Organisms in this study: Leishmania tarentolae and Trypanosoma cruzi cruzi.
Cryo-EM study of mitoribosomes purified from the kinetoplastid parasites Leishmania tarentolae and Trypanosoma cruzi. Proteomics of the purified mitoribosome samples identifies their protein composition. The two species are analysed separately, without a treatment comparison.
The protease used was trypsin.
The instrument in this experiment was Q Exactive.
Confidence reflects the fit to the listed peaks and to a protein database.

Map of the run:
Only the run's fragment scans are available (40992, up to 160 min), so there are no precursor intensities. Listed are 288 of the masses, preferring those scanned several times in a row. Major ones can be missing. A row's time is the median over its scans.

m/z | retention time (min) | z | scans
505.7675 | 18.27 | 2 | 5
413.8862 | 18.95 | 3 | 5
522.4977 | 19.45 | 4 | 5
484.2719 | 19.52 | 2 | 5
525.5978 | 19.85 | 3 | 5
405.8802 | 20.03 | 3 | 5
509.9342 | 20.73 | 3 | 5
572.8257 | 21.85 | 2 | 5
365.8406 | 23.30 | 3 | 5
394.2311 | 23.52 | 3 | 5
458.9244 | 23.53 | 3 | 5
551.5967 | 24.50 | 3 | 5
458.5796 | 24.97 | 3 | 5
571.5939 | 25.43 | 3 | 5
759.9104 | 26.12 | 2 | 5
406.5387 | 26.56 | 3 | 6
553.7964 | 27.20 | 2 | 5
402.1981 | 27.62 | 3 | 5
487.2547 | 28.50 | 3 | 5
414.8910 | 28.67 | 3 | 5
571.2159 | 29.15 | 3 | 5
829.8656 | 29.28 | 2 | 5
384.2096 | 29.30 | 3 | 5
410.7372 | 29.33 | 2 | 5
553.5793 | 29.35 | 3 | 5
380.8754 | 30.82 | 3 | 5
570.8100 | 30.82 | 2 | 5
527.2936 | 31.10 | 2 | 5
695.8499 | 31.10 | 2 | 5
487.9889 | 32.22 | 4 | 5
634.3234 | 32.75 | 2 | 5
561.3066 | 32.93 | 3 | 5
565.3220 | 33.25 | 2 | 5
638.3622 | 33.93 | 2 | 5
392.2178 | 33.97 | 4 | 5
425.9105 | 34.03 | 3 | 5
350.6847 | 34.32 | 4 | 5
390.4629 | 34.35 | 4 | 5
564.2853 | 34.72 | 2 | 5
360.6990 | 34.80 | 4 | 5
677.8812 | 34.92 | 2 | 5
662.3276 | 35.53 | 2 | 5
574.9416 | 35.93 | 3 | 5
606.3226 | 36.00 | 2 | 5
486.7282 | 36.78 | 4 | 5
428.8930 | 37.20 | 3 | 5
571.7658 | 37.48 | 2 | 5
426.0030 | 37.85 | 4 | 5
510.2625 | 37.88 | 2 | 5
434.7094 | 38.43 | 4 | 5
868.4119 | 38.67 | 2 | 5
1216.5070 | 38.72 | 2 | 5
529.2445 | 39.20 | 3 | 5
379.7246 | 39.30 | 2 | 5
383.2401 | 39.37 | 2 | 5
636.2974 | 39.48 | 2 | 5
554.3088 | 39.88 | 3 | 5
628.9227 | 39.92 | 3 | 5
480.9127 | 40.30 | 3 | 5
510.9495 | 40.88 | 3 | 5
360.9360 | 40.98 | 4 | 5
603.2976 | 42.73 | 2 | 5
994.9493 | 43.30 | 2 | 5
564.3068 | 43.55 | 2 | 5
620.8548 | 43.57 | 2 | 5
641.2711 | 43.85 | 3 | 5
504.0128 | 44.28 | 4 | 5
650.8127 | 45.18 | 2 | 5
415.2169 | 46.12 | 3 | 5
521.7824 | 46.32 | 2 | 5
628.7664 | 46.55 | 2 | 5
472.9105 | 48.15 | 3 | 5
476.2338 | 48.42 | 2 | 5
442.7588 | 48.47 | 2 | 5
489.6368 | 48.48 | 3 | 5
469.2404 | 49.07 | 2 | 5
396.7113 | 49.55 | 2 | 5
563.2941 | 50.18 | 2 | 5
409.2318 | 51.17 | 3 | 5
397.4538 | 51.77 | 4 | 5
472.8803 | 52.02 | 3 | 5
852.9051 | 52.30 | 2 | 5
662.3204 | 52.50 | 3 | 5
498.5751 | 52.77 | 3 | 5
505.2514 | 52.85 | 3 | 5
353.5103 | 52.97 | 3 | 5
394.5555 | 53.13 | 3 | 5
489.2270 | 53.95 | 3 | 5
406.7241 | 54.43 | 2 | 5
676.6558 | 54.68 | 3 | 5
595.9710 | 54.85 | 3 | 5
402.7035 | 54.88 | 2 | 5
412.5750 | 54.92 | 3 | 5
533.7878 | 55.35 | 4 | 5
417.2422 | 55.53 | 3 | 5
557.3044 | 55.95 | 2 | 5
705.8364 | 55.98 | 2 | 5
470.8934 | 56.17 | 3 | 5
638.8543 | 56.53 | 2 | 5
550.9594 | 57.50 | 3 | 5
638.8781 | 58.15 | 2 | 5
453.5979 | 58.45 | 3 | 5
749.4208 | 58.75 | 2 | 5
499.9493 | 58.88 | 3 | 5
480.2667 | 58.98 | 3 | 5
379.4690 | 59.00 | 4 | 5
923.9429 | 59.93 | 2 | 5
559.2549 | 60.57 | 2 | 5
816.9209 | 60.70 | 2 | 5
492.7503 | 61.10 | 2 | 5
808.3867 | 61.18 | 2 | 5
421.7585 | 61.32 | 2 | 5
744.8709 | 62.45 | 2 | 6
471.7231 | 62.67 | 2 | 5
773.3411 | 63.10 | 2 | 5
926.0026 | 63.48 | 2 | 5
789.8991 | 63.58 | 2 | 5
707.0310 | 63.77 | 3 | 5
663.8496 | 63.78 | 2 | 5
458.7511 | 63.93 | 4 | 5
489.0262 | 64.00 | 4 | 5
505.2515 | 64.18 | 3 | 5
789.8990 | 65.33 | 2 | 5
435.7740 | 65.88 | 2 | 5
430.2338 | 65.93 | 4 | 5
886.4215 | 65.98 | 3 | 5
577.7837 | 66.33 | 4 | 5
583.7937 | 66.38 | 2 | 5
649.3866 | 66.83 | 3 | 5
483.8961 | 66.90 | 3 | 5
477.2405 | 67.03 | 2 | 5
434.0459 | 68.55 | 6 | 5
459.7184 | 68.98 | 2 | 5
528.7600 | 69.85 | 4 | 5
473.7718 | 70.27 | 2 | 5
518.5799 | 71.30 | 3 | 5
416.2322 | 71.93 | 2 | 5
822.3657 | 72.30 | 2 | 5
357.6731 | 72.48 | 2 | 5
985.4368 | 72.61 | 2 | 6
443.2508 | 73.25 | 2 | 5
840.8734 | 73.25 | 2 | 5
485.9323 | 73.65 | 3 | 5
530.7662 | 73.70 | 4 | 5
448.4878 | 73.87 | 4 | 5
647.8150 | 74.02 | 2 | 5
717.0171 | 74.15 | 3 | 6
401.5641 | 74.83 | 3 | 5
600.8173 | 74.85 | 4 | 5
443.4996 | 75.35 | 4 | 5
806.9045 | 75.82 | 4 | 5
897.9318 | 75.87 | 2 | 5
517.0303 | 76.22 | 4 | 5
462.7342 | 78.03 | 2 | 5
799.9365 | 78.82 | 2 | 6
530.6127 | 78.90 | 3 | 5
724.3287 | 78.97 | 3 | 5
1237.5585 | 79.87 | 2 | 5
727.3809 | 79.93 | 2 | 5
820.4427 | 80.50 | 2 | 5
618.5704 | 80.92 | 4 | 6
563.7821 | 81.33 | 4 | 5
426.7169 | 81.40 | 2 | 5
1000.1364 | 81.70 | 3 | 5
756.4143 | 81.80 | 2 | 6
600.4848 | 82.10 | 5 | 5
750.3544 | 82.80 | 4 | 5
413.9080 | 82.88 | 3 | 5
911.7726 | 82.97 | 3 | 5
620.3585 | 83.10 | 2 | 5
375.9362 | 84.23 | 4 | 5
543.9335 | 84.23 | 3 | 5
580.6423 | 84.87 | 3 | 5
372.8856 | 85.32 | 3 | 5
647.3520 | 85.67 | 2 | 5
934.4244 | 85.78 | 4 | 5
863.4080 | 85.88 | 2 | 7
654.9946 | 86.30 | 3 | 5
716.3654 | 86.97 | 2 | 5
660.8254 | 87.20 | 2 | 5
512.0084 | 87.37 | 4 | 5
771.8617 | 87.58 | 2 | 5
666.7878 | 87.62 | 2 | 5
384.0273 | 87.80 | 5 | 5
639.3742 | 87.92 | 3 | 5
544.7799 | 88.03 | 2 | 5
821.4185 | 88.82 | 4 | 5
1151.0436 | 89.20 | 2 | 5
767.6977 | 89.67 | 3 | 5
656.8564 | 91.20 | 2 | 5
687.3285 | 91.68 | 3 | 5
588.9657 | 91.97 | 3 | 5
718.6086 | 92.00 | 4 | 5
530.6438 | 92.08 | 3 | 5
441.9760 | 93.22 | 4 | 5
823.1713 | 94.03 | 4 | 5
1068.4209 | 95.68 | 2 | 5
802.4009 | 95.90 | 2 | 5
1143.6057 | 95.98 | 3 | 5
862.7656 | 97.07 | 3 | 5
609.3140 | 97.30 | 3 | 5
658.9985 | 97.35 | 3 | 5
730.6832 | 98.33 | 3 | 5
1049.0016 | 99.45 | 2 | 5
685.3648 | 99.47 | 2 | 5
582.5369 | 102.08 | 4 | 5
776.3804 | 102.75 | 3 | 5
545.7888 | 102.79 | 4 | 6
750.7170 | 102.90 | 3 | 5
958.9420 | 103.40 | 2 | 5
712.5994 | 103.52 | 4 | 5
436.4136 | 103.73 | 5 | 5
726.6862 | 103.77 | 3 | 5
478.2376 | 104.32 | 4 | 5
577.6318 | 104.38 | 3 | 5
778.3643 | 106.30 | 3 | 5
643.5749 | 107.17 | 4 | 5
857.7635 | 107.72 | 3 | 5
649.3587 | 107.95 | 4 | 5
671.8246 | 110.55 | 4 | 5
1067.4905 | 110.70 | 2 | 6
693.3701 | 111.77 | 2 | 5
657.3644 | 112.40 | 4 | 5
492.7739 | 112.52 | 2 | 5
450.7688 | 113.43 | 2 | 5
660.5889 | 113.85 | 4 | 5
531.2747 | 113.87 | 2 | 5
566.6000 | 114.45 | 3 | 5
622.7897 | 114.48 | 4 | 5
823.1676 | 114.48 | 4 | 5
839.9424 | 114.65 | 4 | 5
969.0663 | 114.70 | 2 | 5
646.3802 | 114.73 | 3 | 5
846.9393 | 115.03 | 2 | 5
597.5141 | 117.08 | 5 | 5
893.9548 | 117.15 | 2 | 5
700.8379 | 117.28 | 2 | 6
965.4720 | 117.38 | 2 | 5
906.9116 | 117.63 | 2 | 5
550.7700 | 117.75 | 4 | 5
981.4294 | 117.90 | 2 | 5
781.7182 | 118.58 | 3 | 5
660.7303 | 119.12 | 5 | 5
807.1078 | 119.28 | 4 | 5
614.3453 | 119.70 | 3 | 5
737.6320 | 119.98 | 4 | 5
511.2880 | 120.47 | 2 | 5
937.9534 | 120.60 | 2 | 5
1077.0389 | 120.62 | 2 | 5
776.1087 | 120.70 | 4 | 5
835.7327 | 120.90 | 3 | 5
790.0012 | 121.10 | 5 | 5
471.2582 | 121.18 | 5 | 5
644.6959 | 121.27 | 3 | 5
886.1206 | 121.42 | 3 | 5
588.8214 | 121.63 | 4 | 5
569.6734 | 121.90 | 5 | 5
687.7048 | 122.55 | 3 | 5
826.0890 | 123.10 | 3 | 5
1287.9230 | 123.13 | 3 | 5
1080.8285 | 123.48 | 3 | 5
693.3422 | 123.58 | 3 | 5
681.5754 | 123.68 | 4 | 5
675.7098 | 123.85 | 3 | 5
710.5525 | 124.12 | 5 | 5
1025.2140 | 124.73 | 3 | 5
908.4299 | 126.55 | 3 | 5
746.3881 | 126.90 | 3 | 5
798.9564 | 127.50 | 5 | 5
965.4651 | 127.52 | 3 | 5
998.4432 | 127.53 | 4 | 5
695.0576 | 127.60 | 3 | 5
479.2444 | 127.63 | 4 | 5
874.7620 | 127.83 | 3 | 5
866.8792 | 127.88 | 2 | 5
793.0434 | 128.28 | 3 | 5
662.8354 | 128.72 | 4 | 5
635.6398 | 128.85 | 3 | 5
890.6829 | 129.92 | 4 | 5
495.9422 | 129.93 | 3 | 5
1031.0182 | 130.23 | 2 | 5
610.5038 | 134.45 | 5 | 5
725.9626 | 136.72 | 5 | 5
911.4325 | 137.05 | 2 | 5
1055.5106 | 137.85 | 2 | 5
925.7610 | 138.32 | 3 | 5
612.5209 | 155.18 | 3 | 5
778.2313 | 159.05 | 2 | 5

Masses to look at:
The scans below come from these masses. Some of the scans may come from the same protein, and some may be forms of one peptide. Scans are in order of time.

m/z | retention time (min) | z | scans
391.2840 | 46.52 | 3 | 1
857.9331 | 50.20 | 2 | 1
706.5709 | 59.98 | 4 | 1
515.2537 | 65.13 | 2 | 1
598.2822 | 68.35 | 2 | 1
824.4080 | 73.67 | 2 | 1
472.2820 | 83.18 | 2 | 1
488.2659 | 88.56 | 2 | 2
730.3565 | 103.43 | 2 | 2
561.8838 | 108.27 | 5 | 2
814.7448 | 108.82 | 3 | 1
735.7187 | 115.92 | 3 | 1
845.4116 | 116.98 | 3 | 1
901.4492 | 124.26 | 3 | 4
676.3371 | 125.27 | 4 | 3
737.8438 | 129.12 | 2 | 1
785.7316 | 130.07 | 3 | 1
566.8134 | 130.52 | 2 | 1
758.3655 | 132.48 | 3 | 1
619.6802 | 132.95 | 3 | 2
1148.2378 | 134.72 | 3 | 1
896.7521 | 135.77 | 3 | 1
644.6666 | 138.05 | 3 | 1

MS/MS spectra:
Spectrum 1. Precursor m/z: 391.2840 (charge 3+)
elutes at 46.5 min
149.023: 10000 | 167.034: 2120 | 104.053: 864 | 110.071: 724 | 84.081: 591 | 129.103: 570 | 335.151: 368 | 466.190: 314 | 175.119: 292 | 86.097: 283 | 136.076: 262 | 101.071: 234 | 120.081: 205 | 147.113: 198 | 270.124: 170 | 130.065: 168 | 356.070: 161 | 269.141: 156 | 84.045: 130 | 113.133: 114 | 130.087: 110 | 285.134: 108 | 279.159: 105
Sequences that fit: unassigned

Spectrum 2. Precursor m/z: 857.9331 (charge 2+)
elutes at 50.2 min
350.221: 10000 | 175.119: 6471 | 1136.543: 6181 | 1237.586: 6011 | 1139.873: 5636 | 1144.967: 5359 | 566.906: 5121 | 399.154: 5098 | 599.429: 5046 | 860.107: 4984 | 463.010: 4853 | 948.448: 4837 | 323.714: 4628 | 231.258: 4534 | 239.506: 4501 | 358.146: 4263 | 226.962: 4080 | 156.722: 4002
Sequences that fit:
* IVHQTSTGASNEALMR (90%)
Ion assignments:
175.119	y1
948.448	y9
1136.543	y11
1237.586	y12
350.221	b3

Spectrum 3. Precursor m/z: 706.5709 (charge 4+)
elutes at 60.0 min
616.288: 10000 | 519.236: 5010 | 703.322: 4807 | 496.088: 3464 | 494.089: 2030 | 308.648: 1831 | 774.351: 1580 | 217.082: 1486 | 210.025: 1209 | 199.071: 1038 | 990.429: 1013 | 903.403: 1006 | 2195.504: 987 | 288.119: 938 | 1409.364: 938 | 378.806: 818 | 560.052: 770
Sequences that fit:
* LDAASHEDREHAEVSSVSEASPPC(+57.02)SR (60%)
Ion assignments:
519.236	y4
616.288	y5
308.648	y5^2
703.322	y6
774.351	y7
903.403	y8
990.429	y9
199.071	internal SE-H2O
217.082	internal SE
288.119	internal SEA

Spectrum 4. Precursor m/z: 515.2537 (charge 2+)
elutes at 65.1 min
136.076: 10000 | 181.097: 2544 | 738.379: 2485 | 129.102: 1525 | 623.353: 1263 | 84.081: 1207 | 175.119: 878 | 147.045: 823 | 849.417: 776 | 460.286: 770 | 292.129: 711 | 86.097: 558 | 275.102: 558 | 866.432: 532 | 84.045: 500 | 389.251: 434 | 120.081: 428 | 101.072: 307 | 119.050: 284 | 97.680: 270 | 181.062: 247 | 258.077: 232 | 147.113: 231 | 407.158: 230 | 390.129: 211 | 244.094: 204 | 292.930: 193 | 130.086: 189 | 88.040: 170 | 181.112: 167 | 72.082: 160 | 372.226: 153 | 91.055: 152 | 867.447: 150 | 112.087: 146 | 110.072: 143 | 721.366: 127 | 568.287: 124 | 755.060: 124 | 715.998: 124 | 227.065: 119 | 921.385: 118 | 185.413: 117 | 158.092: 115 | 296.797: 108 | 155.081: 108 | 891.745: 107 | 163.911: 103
Sequences that fit:
* YQDYATLR (99%)
Ion assignments:
175.119	y1
389.251	y3
460.286	y4
623.353	y5
738.379	y6
866.432	y7
292.129	b2
407.158	b3
158.092	y1-NH3
372.226	y3-NH3
849.417	y7-NH3
275.102	b2-NH3
390.129	b3-NH3
244.094	internal QD
84.045	immonium Q-NH3
86.097	immonium L/I
88.040	immonium D
101.072	immonium Q
112.087	immonium R-NH3
136.076	immonium Y

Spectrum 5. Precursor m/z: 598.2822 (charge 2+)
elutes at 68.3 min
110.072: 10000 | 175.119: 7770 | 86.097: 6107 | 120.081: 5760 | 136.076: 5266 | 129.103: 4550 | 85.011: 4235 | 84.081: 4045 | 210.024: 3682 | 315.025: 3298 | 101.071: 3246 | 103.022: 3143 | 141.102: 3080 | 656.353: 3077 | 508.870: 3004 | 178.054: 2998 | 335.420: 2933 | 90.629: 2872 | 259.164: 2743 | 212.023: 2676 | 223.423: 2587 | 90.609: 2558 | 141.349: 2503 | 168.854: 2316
Sequences that fit: unassigned

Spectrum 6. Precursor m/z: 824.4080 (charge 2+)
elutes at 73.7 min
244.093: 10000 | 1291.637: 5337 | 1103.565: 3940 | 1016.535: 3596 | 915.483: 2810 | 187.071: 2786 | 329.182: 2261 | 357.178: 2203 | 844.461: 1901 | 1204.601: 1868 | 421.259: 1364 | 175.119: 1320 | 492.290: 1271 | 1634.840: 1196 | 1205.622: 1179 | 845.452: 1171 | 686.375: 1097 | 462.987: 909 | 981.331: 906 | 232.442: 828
Sequences that fit:
* DAGLSTSTASAGHAFVR (99%)
Ion assignments:
175.119	y1
421.259	y3
492.290	y4
686.375	y6
915.483	y9
1016.535	y10
1103.565	y11
1204.601	y12
1291.637	y13
187.071	b2
244.093	b3
357.178	b4
329.182	a4

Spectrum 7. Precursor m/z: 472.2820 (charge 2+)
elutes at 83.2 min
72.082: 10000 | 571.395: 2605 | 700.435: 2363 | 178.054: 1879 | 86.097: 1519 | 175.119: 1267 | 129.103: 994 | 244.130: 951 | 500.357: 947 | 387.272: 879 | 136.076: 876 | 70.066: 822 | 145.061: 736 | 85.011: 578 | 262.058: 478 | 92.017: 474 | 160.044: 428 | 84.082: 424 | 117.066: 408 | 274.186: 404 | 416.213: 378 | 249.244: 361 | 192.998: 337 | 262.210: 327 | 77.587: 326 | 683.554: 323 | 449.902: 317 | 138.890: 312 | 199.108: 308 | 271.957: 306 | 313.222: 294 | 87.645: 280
Sequences that fit:
* SGVEAILVR (99%)
Ion assignments:
175.119	y1
274.186	y2
387.272	y3
500.357	y4
571.395	y5
700.435	y6
145.061	b2
244.130	b3
117.066	a2
72.082	immonium V
86.097	immonium L/I

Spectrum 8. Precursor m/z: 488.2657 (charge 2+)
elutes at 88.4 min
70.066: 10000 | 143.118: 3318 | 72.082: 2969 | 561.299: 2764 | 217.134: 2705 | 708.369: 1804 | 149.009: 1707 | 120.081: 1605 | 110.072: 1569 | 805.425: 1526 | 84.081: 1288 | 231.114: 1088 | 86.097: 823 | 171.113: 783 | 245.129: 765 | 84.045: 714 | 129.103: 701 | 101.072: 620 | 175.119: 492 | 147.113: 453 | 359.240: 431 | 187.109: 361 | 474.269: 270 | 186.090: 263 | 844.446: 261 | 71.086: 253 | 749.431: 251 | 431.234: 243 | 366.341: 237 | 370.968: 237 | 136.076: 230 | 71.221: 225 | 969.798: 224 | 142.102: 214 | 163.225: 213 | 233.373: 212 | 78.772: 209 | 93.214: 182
Sequences that fit:
* AVPFSDALR (99%)
Ion assignments:
175.119	y1
359.240	y3
474.269	y4
561.299	y5
708.369	y6
805.425	y7
171.113	b2
143.118	a2
217.134	internal PF-CO
245.129	internal PF
70.066	immonium P
72.082	immonium V
86.097	immonium L/I
120.081	immonium F

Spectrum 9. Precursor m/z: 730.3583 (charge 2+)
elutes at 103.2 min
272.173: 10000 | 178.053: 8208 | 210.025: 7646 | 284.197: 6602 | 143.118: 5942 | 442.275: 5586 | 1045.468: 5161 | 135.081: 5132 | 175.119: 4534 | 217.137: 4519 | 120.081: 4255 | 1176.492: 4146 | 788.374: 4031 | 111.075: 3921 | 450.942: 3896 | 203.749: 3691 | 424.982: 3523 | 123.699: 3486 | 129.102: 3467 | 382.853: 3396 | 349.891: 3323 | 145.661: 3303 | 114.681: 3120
Sequences that fit:
* GLLMEQAC(+57.02)DGIPR (99%)
Ion assignments:
175.119	y1
272.173	y2
442.275	y4
788.374	y7
1045.468	y9
1176.492	y10
284.197	b3
143.118	a2

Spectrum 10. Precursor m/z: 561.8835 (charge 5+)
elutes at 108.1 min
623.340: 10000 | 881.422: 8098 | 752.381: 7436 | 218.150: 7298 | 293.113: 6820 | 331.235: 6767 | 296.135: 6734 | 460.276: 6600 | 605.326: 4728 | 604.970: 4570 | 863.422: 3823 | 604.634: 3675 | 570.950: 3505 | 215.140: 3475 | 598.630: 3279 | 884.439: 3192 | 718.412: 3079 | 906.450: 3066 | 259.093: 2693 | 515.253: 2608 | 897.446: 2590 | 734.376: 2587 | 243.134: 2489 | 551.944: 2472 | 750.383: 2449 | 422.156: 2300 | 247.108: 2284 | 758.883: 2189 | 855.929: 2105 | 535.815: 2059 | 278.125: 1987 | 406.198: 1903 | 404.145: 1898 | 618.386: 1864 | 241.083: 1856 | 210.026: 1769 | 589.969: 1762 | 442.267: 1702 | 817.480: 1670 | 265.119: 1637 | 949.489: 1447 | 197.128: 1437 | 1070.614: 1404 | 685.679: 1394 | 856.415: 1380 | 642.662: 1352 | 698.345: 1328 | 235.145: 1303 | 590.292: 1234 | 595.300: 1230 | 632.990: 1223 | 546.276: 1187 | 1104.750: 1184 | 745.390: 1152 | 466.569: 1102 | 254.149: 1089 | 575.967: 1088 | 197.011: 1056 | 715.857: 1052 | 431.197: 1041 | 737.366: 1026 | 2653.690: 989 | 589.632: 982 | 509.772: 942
Sequences that fit:
* SAHYVRPPTDRDFPATIEEYELAK (90%)
Ion assignments:
218.150	y2
331.235	y3
460.276	y4
623.340	y5
752.381	y6
881.422	y7
296.135	b3
698.345	b12^2
855.929	b15^2
570.950	b15^3
906.450	b16^2
604.634	b16^3
863.422	b22^3
442.267	y4-H2O
605.326	y5-H2O
734.376	y6-H2O
278.125	b3-H2O
897.446	b16-H2O^2
197.128	internal TI-H2O
215.140	internal TI
241.083	internal EE-H2O
243.134	internal IE
259.093	internal EE
265.119	internal EY-CO
293.113	internal EY
404.145	internal EEY-H2O
406.198	internal YEL
422.156	internal EEY
604.970	b16^3 iso1

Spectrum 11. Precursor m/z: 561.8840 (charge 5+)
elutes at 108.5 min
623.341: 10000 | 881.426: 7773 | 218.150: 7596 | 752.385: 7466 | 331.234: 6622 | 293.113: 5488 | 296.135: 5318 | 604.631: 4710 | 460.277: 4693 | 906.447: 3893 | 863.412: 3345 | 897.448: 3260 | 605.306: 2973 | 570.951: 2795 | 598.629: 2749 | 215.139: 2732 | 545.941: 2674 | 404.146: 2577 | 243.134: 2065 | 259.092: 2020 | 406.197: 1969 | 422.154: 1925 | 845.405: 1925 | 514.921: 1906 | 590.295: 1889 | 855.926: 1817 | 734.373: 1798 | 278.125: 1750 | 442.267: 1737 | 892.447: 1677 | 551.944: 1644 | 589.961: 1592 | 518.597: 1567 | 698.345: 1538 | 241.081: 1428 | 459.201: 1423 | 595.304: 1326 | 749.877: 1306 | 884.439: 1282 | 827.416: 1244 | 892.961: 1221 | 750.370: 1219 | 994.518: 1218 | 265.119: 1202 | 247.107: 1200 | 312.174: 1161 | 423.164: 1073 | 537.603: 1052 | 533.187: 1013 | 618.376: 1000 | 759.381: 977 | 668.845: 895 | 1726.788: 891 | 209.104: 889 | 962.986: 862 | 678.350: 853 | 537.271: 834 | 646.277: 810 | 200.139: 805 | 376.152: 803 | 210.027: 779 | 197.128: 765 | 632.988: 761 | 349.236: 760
Same precursor as scan 10 and at about the same time. Shared peaks include that scan's b16^3, b22^3, y2, y3, y4, y5, y6 and y7.
Sequences that fit:
* SAHYVRPPTDRDFPATIEEYELAK (99%)
Ion assignments:
218.150	y2
331.234	y3
460.277	y4
623.341	y5
312.174	y5^2
752.385	y6
881.426	y7
994.518	y8
296.135	b3
459.201	b4
698.345	b12^2
514.921	b13^3
855.926	b15^2
570.951	b15^3
906.447	b16^2
604.631	b16^3
962.986	b17^2
863.412	b22^3
200.139	y2-H2O
442.267	y4-H2O
734.373	y6-H2O
278.125	b3-H2O
897.448	b16-H2O^2
197.128	internal TI-H2O
209.104	internal AH
215.139	internal TI
241.081	internal EE-H2O
243.134	internal IE
259.092	internal EE
265.119	internal EY-CO
293.113	internal EY
404.146	internal EEY-H2O
406.197	internal YEL
422.154	internal EEY

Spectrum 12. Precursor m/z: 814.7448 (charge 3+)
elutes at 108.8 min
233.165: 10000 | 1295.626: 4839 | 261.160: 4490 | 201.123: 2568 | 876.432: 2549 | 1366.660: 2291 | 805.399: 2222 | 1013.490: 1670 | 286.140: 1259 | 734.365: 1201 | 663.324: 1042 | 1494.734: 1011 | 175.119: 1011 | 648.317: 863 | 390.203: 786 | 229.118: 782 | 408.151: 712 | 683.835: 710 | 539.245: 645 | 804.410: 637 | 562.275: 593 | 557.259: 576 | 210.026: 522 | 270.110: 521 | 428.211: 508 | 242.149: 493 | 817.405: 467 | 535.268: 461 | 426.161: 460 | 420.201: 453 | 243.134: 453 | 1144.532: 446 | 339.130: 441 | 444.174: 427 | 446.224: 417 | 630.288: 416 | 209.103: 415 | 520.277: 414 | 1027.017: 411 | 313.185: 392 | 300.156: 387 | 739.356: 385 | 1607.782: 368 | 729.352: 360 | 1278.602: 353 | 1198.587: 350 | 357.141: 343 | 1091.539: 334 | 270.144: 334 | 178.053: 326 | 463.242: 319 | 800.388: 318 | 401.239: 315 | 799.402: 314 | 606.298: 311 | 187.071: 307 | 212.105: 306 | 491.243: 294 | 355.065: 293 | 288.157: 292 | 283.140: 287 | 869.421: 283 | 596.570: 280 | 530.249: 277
Sequences that fit:
* FLEGTSSLLQAPNAHAAAGASC(+57.02)LR (99%)
Ion assignments:
175.119	y1
535.268	y4
606.298	y5
663.324	y6
734.365	y7
805.399	y8
876.432	y9
1013.490	y10
1198.587	y12
1295.626	y13
648.317	y13^2
1366.660	y14
683.835	y14^2
1494.734	y15
804.410	y16^2
1027.017	y21^2
1091.539	y22^2
261.160	b2
390.203	b3
1278.602	y13-NH3
739.356	y15-NH3^2
817.405	b8-H2O
233.165	a2
187.071	internal EG
201.123	internal SL
209.103	internal AH
242.149	internal LQ
243.134	internal LE
270.144	internal SSL-H2O
283.140	internal APN
288.157	internal SSL
300.156	internal LEG
313.185	internal LQA
401.239	internal SSLL
420.201	internal PNAH
562.275	internal PNAHAA
Likely co-fragmented peptide: DLGLSYTRPLQENEKKQLSEQAVYYER, 4+, precursor 815.17. Ions: b2 229.118, b3 286.140, y4 630.288, y5 729.352, y6 800.388, y9 1144.532

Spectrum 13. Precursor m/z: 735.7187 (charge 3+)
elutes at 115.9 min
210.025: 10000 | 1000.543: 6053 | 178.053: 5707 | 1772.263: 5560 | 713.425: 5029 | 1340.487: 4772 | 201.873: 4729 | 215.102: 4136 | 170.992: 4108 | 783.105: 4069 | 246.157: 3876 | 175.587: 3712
Sequences that fit:
* VDISSVDTSSITPEVFQRPK (60%)
Ion assignments:
1000.543	y8
215.102	b2

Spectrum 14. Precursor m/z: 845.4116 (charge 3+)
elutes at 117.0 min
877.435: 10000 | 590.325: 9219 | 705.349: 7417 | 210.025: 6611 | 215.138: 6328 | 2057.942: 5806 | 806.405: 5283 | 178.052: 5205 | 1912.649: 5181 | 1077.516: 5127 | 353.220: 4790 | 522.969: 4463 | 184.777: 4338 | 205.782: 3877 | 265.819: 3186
Sequences that fit:
* ELGVLERAEC(+57.02)QTAAEATDVTQSR (60%)
Ion assignments:
590.325	y5
705.349	y6
806.405	y7
877.435	y8
1077.516	y10
215.138	a2

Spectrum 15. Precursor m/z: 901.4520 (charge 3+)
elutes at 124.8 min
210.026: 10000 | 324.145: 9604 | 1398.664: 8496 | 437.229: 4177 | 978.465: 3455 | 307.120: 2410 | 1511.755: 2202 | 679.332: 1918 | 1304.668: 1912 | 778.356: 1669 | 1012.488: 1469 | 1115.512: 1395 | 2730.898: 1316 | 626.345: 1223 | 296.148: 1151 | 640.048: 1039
Sequences that fit:
* WHLNQPGSATVLPWHSLNTADMAR (90%)
Ion assignments:
778.356	y7
978.465	y9
1115.512	y10
1398.664	y12
1511.755	y13
1012.488	y19^2
324.145	b2
437.229	b3
679.332	b5
1304.668	b12
296.148	a2

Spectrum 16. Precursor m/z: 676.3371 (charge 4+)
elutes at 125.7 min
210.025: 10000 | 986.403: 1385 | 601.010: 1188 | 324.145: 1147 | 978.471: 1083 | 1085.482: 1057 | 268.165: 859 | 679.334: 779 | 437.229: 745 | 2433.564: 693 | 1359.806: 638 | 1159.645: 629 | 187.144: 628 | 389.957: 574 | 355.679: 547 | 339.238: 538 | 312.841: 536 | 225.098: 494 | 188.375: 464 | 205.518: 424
The same neutral mass as scan 15, at another charge. The peaks in common include that scan's b2, b3, b5 and y9.
Sequences that fit:
* WHLNQPGSATVLPWHSLNTADMAR (60%)
Ion assignments:
978.471	y9
324.145	b2
437.229	b3
679.334	b5

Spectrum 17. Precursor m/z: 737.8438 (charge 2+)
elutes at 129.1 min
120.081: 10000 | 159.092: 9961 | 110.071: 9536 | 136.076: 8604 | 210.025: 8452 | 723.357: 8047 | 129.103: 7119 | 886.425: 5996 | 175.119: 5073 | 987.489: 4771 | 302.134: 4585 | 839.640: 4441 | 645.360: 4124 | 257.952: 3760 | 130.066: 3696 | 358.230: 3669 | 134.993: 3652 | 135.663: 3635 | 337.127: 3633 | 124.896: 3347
Sequences that fit:
* ETAWTYFVAAC(+57.02)R (90%)
Ion assignments:
175.119	y1
723.357	y6
886.425	y7
987.489	y8
302.134	b3
120.081	immonium F
136.076	immonium Y
159.092	immonium W

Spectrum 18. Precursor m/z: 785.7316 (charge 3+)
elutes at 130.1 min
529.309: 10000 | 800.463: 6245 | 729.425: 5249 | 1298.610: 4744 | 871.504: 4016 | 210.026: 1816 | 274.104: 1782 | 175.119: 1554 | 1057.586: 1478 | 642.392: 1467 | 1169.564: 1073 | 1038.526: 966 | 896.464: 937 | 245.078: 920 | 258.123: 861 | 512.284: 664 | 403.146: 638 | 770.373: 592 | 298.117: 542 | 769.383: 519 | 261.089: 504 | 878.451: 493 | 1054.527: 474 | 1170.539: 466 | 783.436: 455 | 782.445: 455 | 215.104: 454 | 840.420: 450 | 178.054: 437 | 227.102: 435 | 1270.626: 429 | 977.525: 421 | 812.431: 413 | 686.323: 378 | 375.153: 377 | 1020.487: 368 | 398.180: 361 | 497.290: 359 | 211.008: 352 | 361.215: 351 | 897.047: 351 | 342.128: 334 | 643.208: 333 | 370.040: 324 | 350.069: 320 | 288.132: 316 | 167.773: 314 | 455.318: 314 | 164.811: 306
Sequences that fit:
* SADEPLRAPTMEWAASLPASVR (99%)
Ion assignments:
175.119	y1
361.215	y3
529.309	y5
642.392	y6
729.425	y7
800.463	y8
871.504	y9
1057.586	y10
274.104	b3
403.146	b4
769.383	b7
840.420	b8
1038.526	b10
1169.564	b11
1298.610	b12
512.284	y5-NH3
782.445	y8-H2O
783.436	y8-NH3
375.153	a4
812.431	a8
227.102	internal EP
245.078	internal DE
258.123	internal WA
261.089	internal ME
342.128	internal DEP

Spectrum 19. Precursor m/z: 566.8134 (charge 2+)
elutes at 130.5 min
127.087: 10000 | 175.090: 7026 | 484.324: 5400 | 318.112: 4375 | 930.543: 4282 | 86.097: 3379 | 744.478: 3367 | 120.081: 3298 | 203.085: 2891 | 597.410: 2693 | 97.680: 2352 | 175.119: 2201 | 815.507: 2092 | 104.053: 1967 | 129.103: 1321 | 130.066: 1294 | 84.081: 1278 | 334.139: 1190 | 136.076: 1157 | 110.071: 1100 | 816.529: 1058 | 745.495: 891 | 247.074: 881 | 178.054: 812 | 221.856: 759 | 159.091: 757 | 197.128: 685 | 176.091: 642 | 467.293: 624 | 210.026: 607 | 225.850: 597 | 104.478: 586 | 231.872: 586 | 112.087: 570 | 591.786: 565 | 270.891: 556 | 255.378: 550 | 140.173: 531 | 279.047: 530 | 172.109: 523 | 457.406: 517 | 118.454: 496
Sequences that fit:
* AMDAFLPVLR (99%)
Ion assignments:
175.119	y1
484.324	y4
597.410	y5
744.478	y6
815.507	y7
930.543	y8
203.085	b2
318.112	b3
467.293	y4-NH3
175.090	a2
197.128	internal PV
247.074	internal MD
334.139	internal DAF
86.097	immonium L/I
104.053	immonium M
112.087	immonium R-NH3
120.081	immonium F

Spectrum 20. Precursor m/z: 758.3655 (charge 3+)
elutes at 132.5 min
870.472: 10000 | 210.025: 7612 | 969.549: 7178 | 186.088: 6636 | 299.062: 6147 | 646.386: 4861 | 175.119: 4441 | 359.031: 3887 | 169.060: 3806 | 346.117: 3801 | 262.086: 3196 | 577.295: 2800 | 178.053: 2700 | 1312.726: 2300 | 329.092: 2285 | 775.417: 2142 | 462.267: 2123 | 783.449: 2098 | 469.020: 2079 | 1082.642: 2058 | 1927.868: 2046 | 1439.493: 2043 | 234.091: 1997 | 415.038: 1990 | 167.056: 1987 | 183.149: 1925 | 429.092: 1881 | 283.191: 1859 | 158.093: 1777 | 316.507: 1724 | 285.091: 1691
Sequences that fit:
* ANC(+57.02)TNGEDVETLVSHALTSVR (99%)
Ion assignments:
175.119	y1
462.267	y4
646.386	y6
783.449	y7
870.472	y8
969.549	y9
1082.642	y10
1312.726	y12
186.088	b2
346.117	b3
169.060	b2-NH3
329.092	b3-NH3
158.093	a2
234.091	internal C(+57.02)T-CO
262.086	internal C(+57.02)T

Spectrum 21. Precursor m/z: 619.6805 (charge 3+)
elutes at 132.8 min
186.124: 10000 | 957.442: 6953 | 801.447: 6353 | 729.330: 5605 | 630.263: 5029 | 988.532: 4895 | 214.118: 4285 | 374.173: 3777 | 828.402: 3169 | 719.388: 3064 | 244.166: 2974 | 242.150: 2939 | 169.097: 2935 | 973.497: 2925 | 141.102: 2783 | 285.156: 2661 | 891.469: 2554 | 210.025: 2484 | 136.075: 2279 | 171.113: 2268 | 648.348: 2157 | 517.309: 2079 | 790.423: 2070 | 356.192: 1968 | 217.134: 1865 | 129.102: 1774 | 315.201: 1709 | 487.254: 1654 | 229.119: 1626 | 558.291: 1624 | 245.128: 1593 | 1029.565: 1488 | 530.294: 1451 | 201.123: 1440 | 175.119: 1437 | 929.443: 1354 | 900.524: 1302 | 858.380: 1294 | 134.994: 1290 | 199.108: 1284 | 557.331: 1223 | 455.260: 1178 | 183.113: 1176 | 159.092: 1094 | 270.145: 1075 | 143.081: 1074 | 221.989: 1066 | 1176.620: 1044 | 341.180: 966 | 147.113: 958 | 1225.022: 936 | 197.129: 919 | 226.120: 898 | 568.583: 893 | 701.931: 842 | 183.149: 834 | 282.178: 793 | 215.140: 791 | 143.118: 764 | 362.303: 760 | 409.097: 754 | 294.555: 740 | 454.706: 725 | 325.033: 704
Sequences that fit:
* NVAAVLLSTPTAAMTLQR (99%)
Ion assignments:
175.119	y1
517.309	y4
648.348	y5
719.388	y6
790.423	y7
891.469	y8
988.532	y9
1176.620	y11
214.118	b2
285.156	b3
356.192	b4
455.260	b5
186.124	a2
242.150	internal VAA
270.145	internal PTA
341.180	internal PTAA
Likely co-fragmented peptide: GRDWDVVEVPFELAPK, 3+, precursor 619.66. Ions: y1 147.113, y2 244.166, y3 315.201, y5 557.331, b5 630.263, b6 729.330, y7 801.447, b7 828.402, y8 900.524, b8 957.442, y9 1029.565

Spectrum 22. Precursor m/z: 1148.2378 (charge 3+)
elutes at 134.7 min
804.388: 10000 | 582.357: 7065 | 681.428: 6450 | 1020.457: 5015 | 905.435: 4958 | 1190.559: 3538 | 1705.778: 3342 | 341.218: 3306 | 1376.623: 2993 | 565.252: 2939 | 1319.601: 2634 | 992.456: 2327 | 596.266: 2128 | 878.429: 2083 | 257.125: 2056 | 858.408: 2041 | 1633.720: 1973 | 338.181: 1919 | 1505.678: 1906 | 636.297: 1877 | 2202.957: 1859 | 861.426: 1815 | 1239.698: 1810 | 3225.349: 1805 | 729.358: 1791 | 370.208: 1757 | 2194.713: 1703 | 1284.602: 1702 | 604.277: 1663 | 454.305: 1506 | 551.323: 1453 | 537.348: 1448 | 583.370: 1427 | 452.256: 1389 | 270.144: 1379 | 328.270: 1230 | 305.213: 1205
Sequences that fit:
* VLQQLVPAAFAAEAEAGAAEQGEGIDTPAASSSER selected as M+1 (90%)
Ion assignments:
565.252	y5
636.297	y6
804.388	y8
905.435	y9
1020.457	y10
1190.559	y12
1319.601	y13
1376.623	y14
1633.720	y16
341.218	b3
582.357	b5
681.428	b6
452.256	b4-NH3
257.125	internal QQ
270.144	internal TPA
370.208	internal LQQ

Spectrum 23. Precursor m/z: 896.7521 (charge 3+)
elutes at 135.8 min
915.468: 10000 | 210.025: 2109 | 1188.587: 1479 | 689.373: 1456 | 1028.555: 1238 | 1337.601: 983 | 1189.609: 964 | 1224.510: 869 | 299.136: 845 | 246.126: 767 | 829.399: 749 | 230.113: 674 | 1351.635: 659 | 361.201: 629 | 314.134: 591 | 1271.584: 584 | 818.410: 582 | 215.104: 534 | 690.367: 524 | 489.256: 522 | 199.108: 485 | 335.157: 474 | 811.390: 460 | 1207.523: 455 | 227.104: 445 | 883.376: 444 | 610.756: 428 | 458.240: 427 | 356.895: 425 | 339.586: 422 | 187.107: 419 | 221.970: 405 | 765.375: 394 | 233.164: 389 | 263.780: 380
Sequences that fit:
* VDGDSWKDYGTLYC(+57.02)LPESLQWR (90%)
Ion assignments:
361.201	y2
489.256	y3
689.373	y5
818.410	y6
915.468	y7
458.240	y7^2
1028.555	y8
1188.587	y9
1351.635	y10
215.104	b2
1224.510	b11
1337.601	b12
187.107	a2
199.108	internal PE-CO
227.104	internal PE
314.134	internal PES

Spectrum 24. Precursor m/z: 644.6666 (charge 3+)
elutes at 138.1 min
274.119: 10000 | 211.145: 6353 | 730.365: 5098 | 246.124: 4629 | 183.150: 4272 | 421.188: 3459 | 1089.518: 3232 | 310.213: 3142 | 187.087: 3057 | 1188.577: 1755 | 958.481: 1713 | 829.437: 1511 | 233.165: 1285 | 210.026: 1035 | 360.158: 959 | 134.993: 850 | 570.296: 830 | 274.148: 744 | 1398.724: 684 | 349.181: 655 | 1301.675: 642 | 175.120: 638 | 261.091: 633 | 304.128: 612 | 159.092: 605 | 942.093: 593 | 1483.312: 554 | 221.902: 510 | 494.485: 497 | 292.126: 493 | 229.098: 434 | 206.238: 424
Sequences that fit:
* SWFIPLVMEVPFHSSR (99%)
Ion assignments:
175.120	y1
349.181	y3
730.365	y6
829.437	y7
958.481	y8
1089.518	y9
1188.577	y10
1301.675	y11
1398.724	y12
274.119	b2
421.188	b3
246.124	a2
183.150	internal IP-CO
211.145	internal IP
261.091	internal ME
310.213	internal PLV
360.158	internal VME
570.296	internal PLVME
159.092	immonium W

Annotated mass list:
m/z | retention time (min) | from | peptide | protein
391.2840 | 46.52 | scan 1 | not assigned | -
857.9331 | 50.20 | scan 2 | IVHQTSTGASNEALMR | Uncharacterized protein (A0A640K8F8)
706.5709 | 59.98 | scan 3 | LDAASHEDREHAEVSSVSEASPPC(+57.02)SR (uncertain) | Uncharacterized protein (A0A640K8F8), if the peptide is right
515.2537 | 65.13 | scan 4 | YQDYATLR | Uncharacterized protein (A0A640K8F8)
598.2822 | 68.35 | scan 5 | not assigned | -
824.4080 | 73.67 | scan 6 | DAGLSTSTASAGHAFVR | Uncharacterized protein (A0A640K8F8)
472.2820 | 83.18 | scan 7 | SGVEAILVR | Uncharacterized protein (A0A640K8F8)
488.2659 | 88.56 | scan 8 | AVPFSDALR | Uncharacterized protein (A0A640K8F8)
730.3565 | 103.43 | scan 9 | GLLMEQAC(+57.02)DGIPR | [acyl-carrier-protein] S-malonyltransferase (A0A640KTC9)
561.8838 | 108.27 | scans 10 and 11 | SAHYVRPPTDRDFPATIEEYELAK | Large ribosomal subunit protein uL15/eL18 domain-containing protein (A0A640KE63)
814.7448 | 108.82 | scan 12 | FLEGTSSLLQAPNAHAAAGASC(+57.02)LR | Uncharacterized protein (A0A640K8F8)
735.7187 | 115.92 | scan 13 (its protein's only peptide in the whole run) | VDISSVDTSSITPEVFQRPK (uncertain) | 60S ribosomal protein L6 (A0A640KC72), if the peptide is right (rests on one peptide)
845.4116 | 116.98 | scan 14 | ELGVLERAEC(+57.02)QTAAEATDVTQSR (uncertain) | Uncharacterized protein (A0A640K8F8), if the peptide is right
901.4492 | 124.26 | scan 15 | WHLNQPGSATVLPWHSLNTADMAR | Large ribosomal subunit protein uL15/eL18 domain-containing protein (A0A640KE63)
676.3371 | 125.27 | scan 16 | WHLNQPGSATVLPWHSLNTADMAR (uncertain) | Large ribosomal subunit protein uL15/eL18 domain-containing protein (A0A640KE63), if the peptide is right
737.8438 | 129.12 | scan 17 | ETAWTYFVAAC(+57.02)R | Uncharacterized protein (A0A640K8F8)
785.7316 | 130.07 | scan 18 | SADEPLRAPTMEWAASLPASVR | Uncharacterized protein (A0A640K8F8)
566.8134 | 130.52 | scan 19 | AMDAFLPVLR | [acyl-carrier-protein] S-malonyltransferase (A0A640KTC9)
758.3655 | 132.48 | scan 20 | ANC(+57.02)TNGEDVETLVSHALTSVR | [acyl-carrier-protein] S-malonyltransferase (A0A640KTC9)
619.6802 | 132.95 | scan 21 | NVAAVLLSTPTAAMTLQR | Uncharacterized protein (A0A640K8F8)
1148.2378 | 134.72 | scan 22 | VLQQLVPAAFAAEAEAGAAEQGEGIDTPAASSSER selected as M+1 | Uncharacterized protein (A0A640K8F8)
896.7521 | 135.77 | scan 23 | VDGDSWKDYGTLYC(+57.02)LPESLQWR | Uncharacterized protein (A0A640K8F8)
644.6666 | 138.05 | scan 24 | SWFIPLVMEVPFHSSR | [acyl-carrier-protein] S-malonyltransferase (A0A640KTC9)

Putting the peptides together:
- Scans 2, 4, 6, 7, 8, 12, 17, 18, 21, 22 and 23: 11 peptides of Uncharacterized protein (LtaPh_0200400, A0A640K8F8). These scans cover residues 48-59, 75-91, 111-126, 215-236, 615-632, 818-839, 853-884, 965-973, 1036-1070 and 1086-1094 of its 1102 residues. Scans 3 and 14 may belong here too.
- Scans 9, 19, 20 and 24: 4 peptides of [acyl-carrier-protein] S-malonyltransferase (LtaPh_3535100, A0A640KTC9). These scans cover residues 163-175, 253-273, 341-356 and 360-369 of its 532 residues.
- Scans 10, 11 and 15: 2 peptides of Large ribosomal subunit protein uL15/eL18 domain-containing protein (LtaPh_1600200, A0A640KE63). These scans cover residues 367-390 and 395-418 of its 424 residues. Scan 16 may belong here too.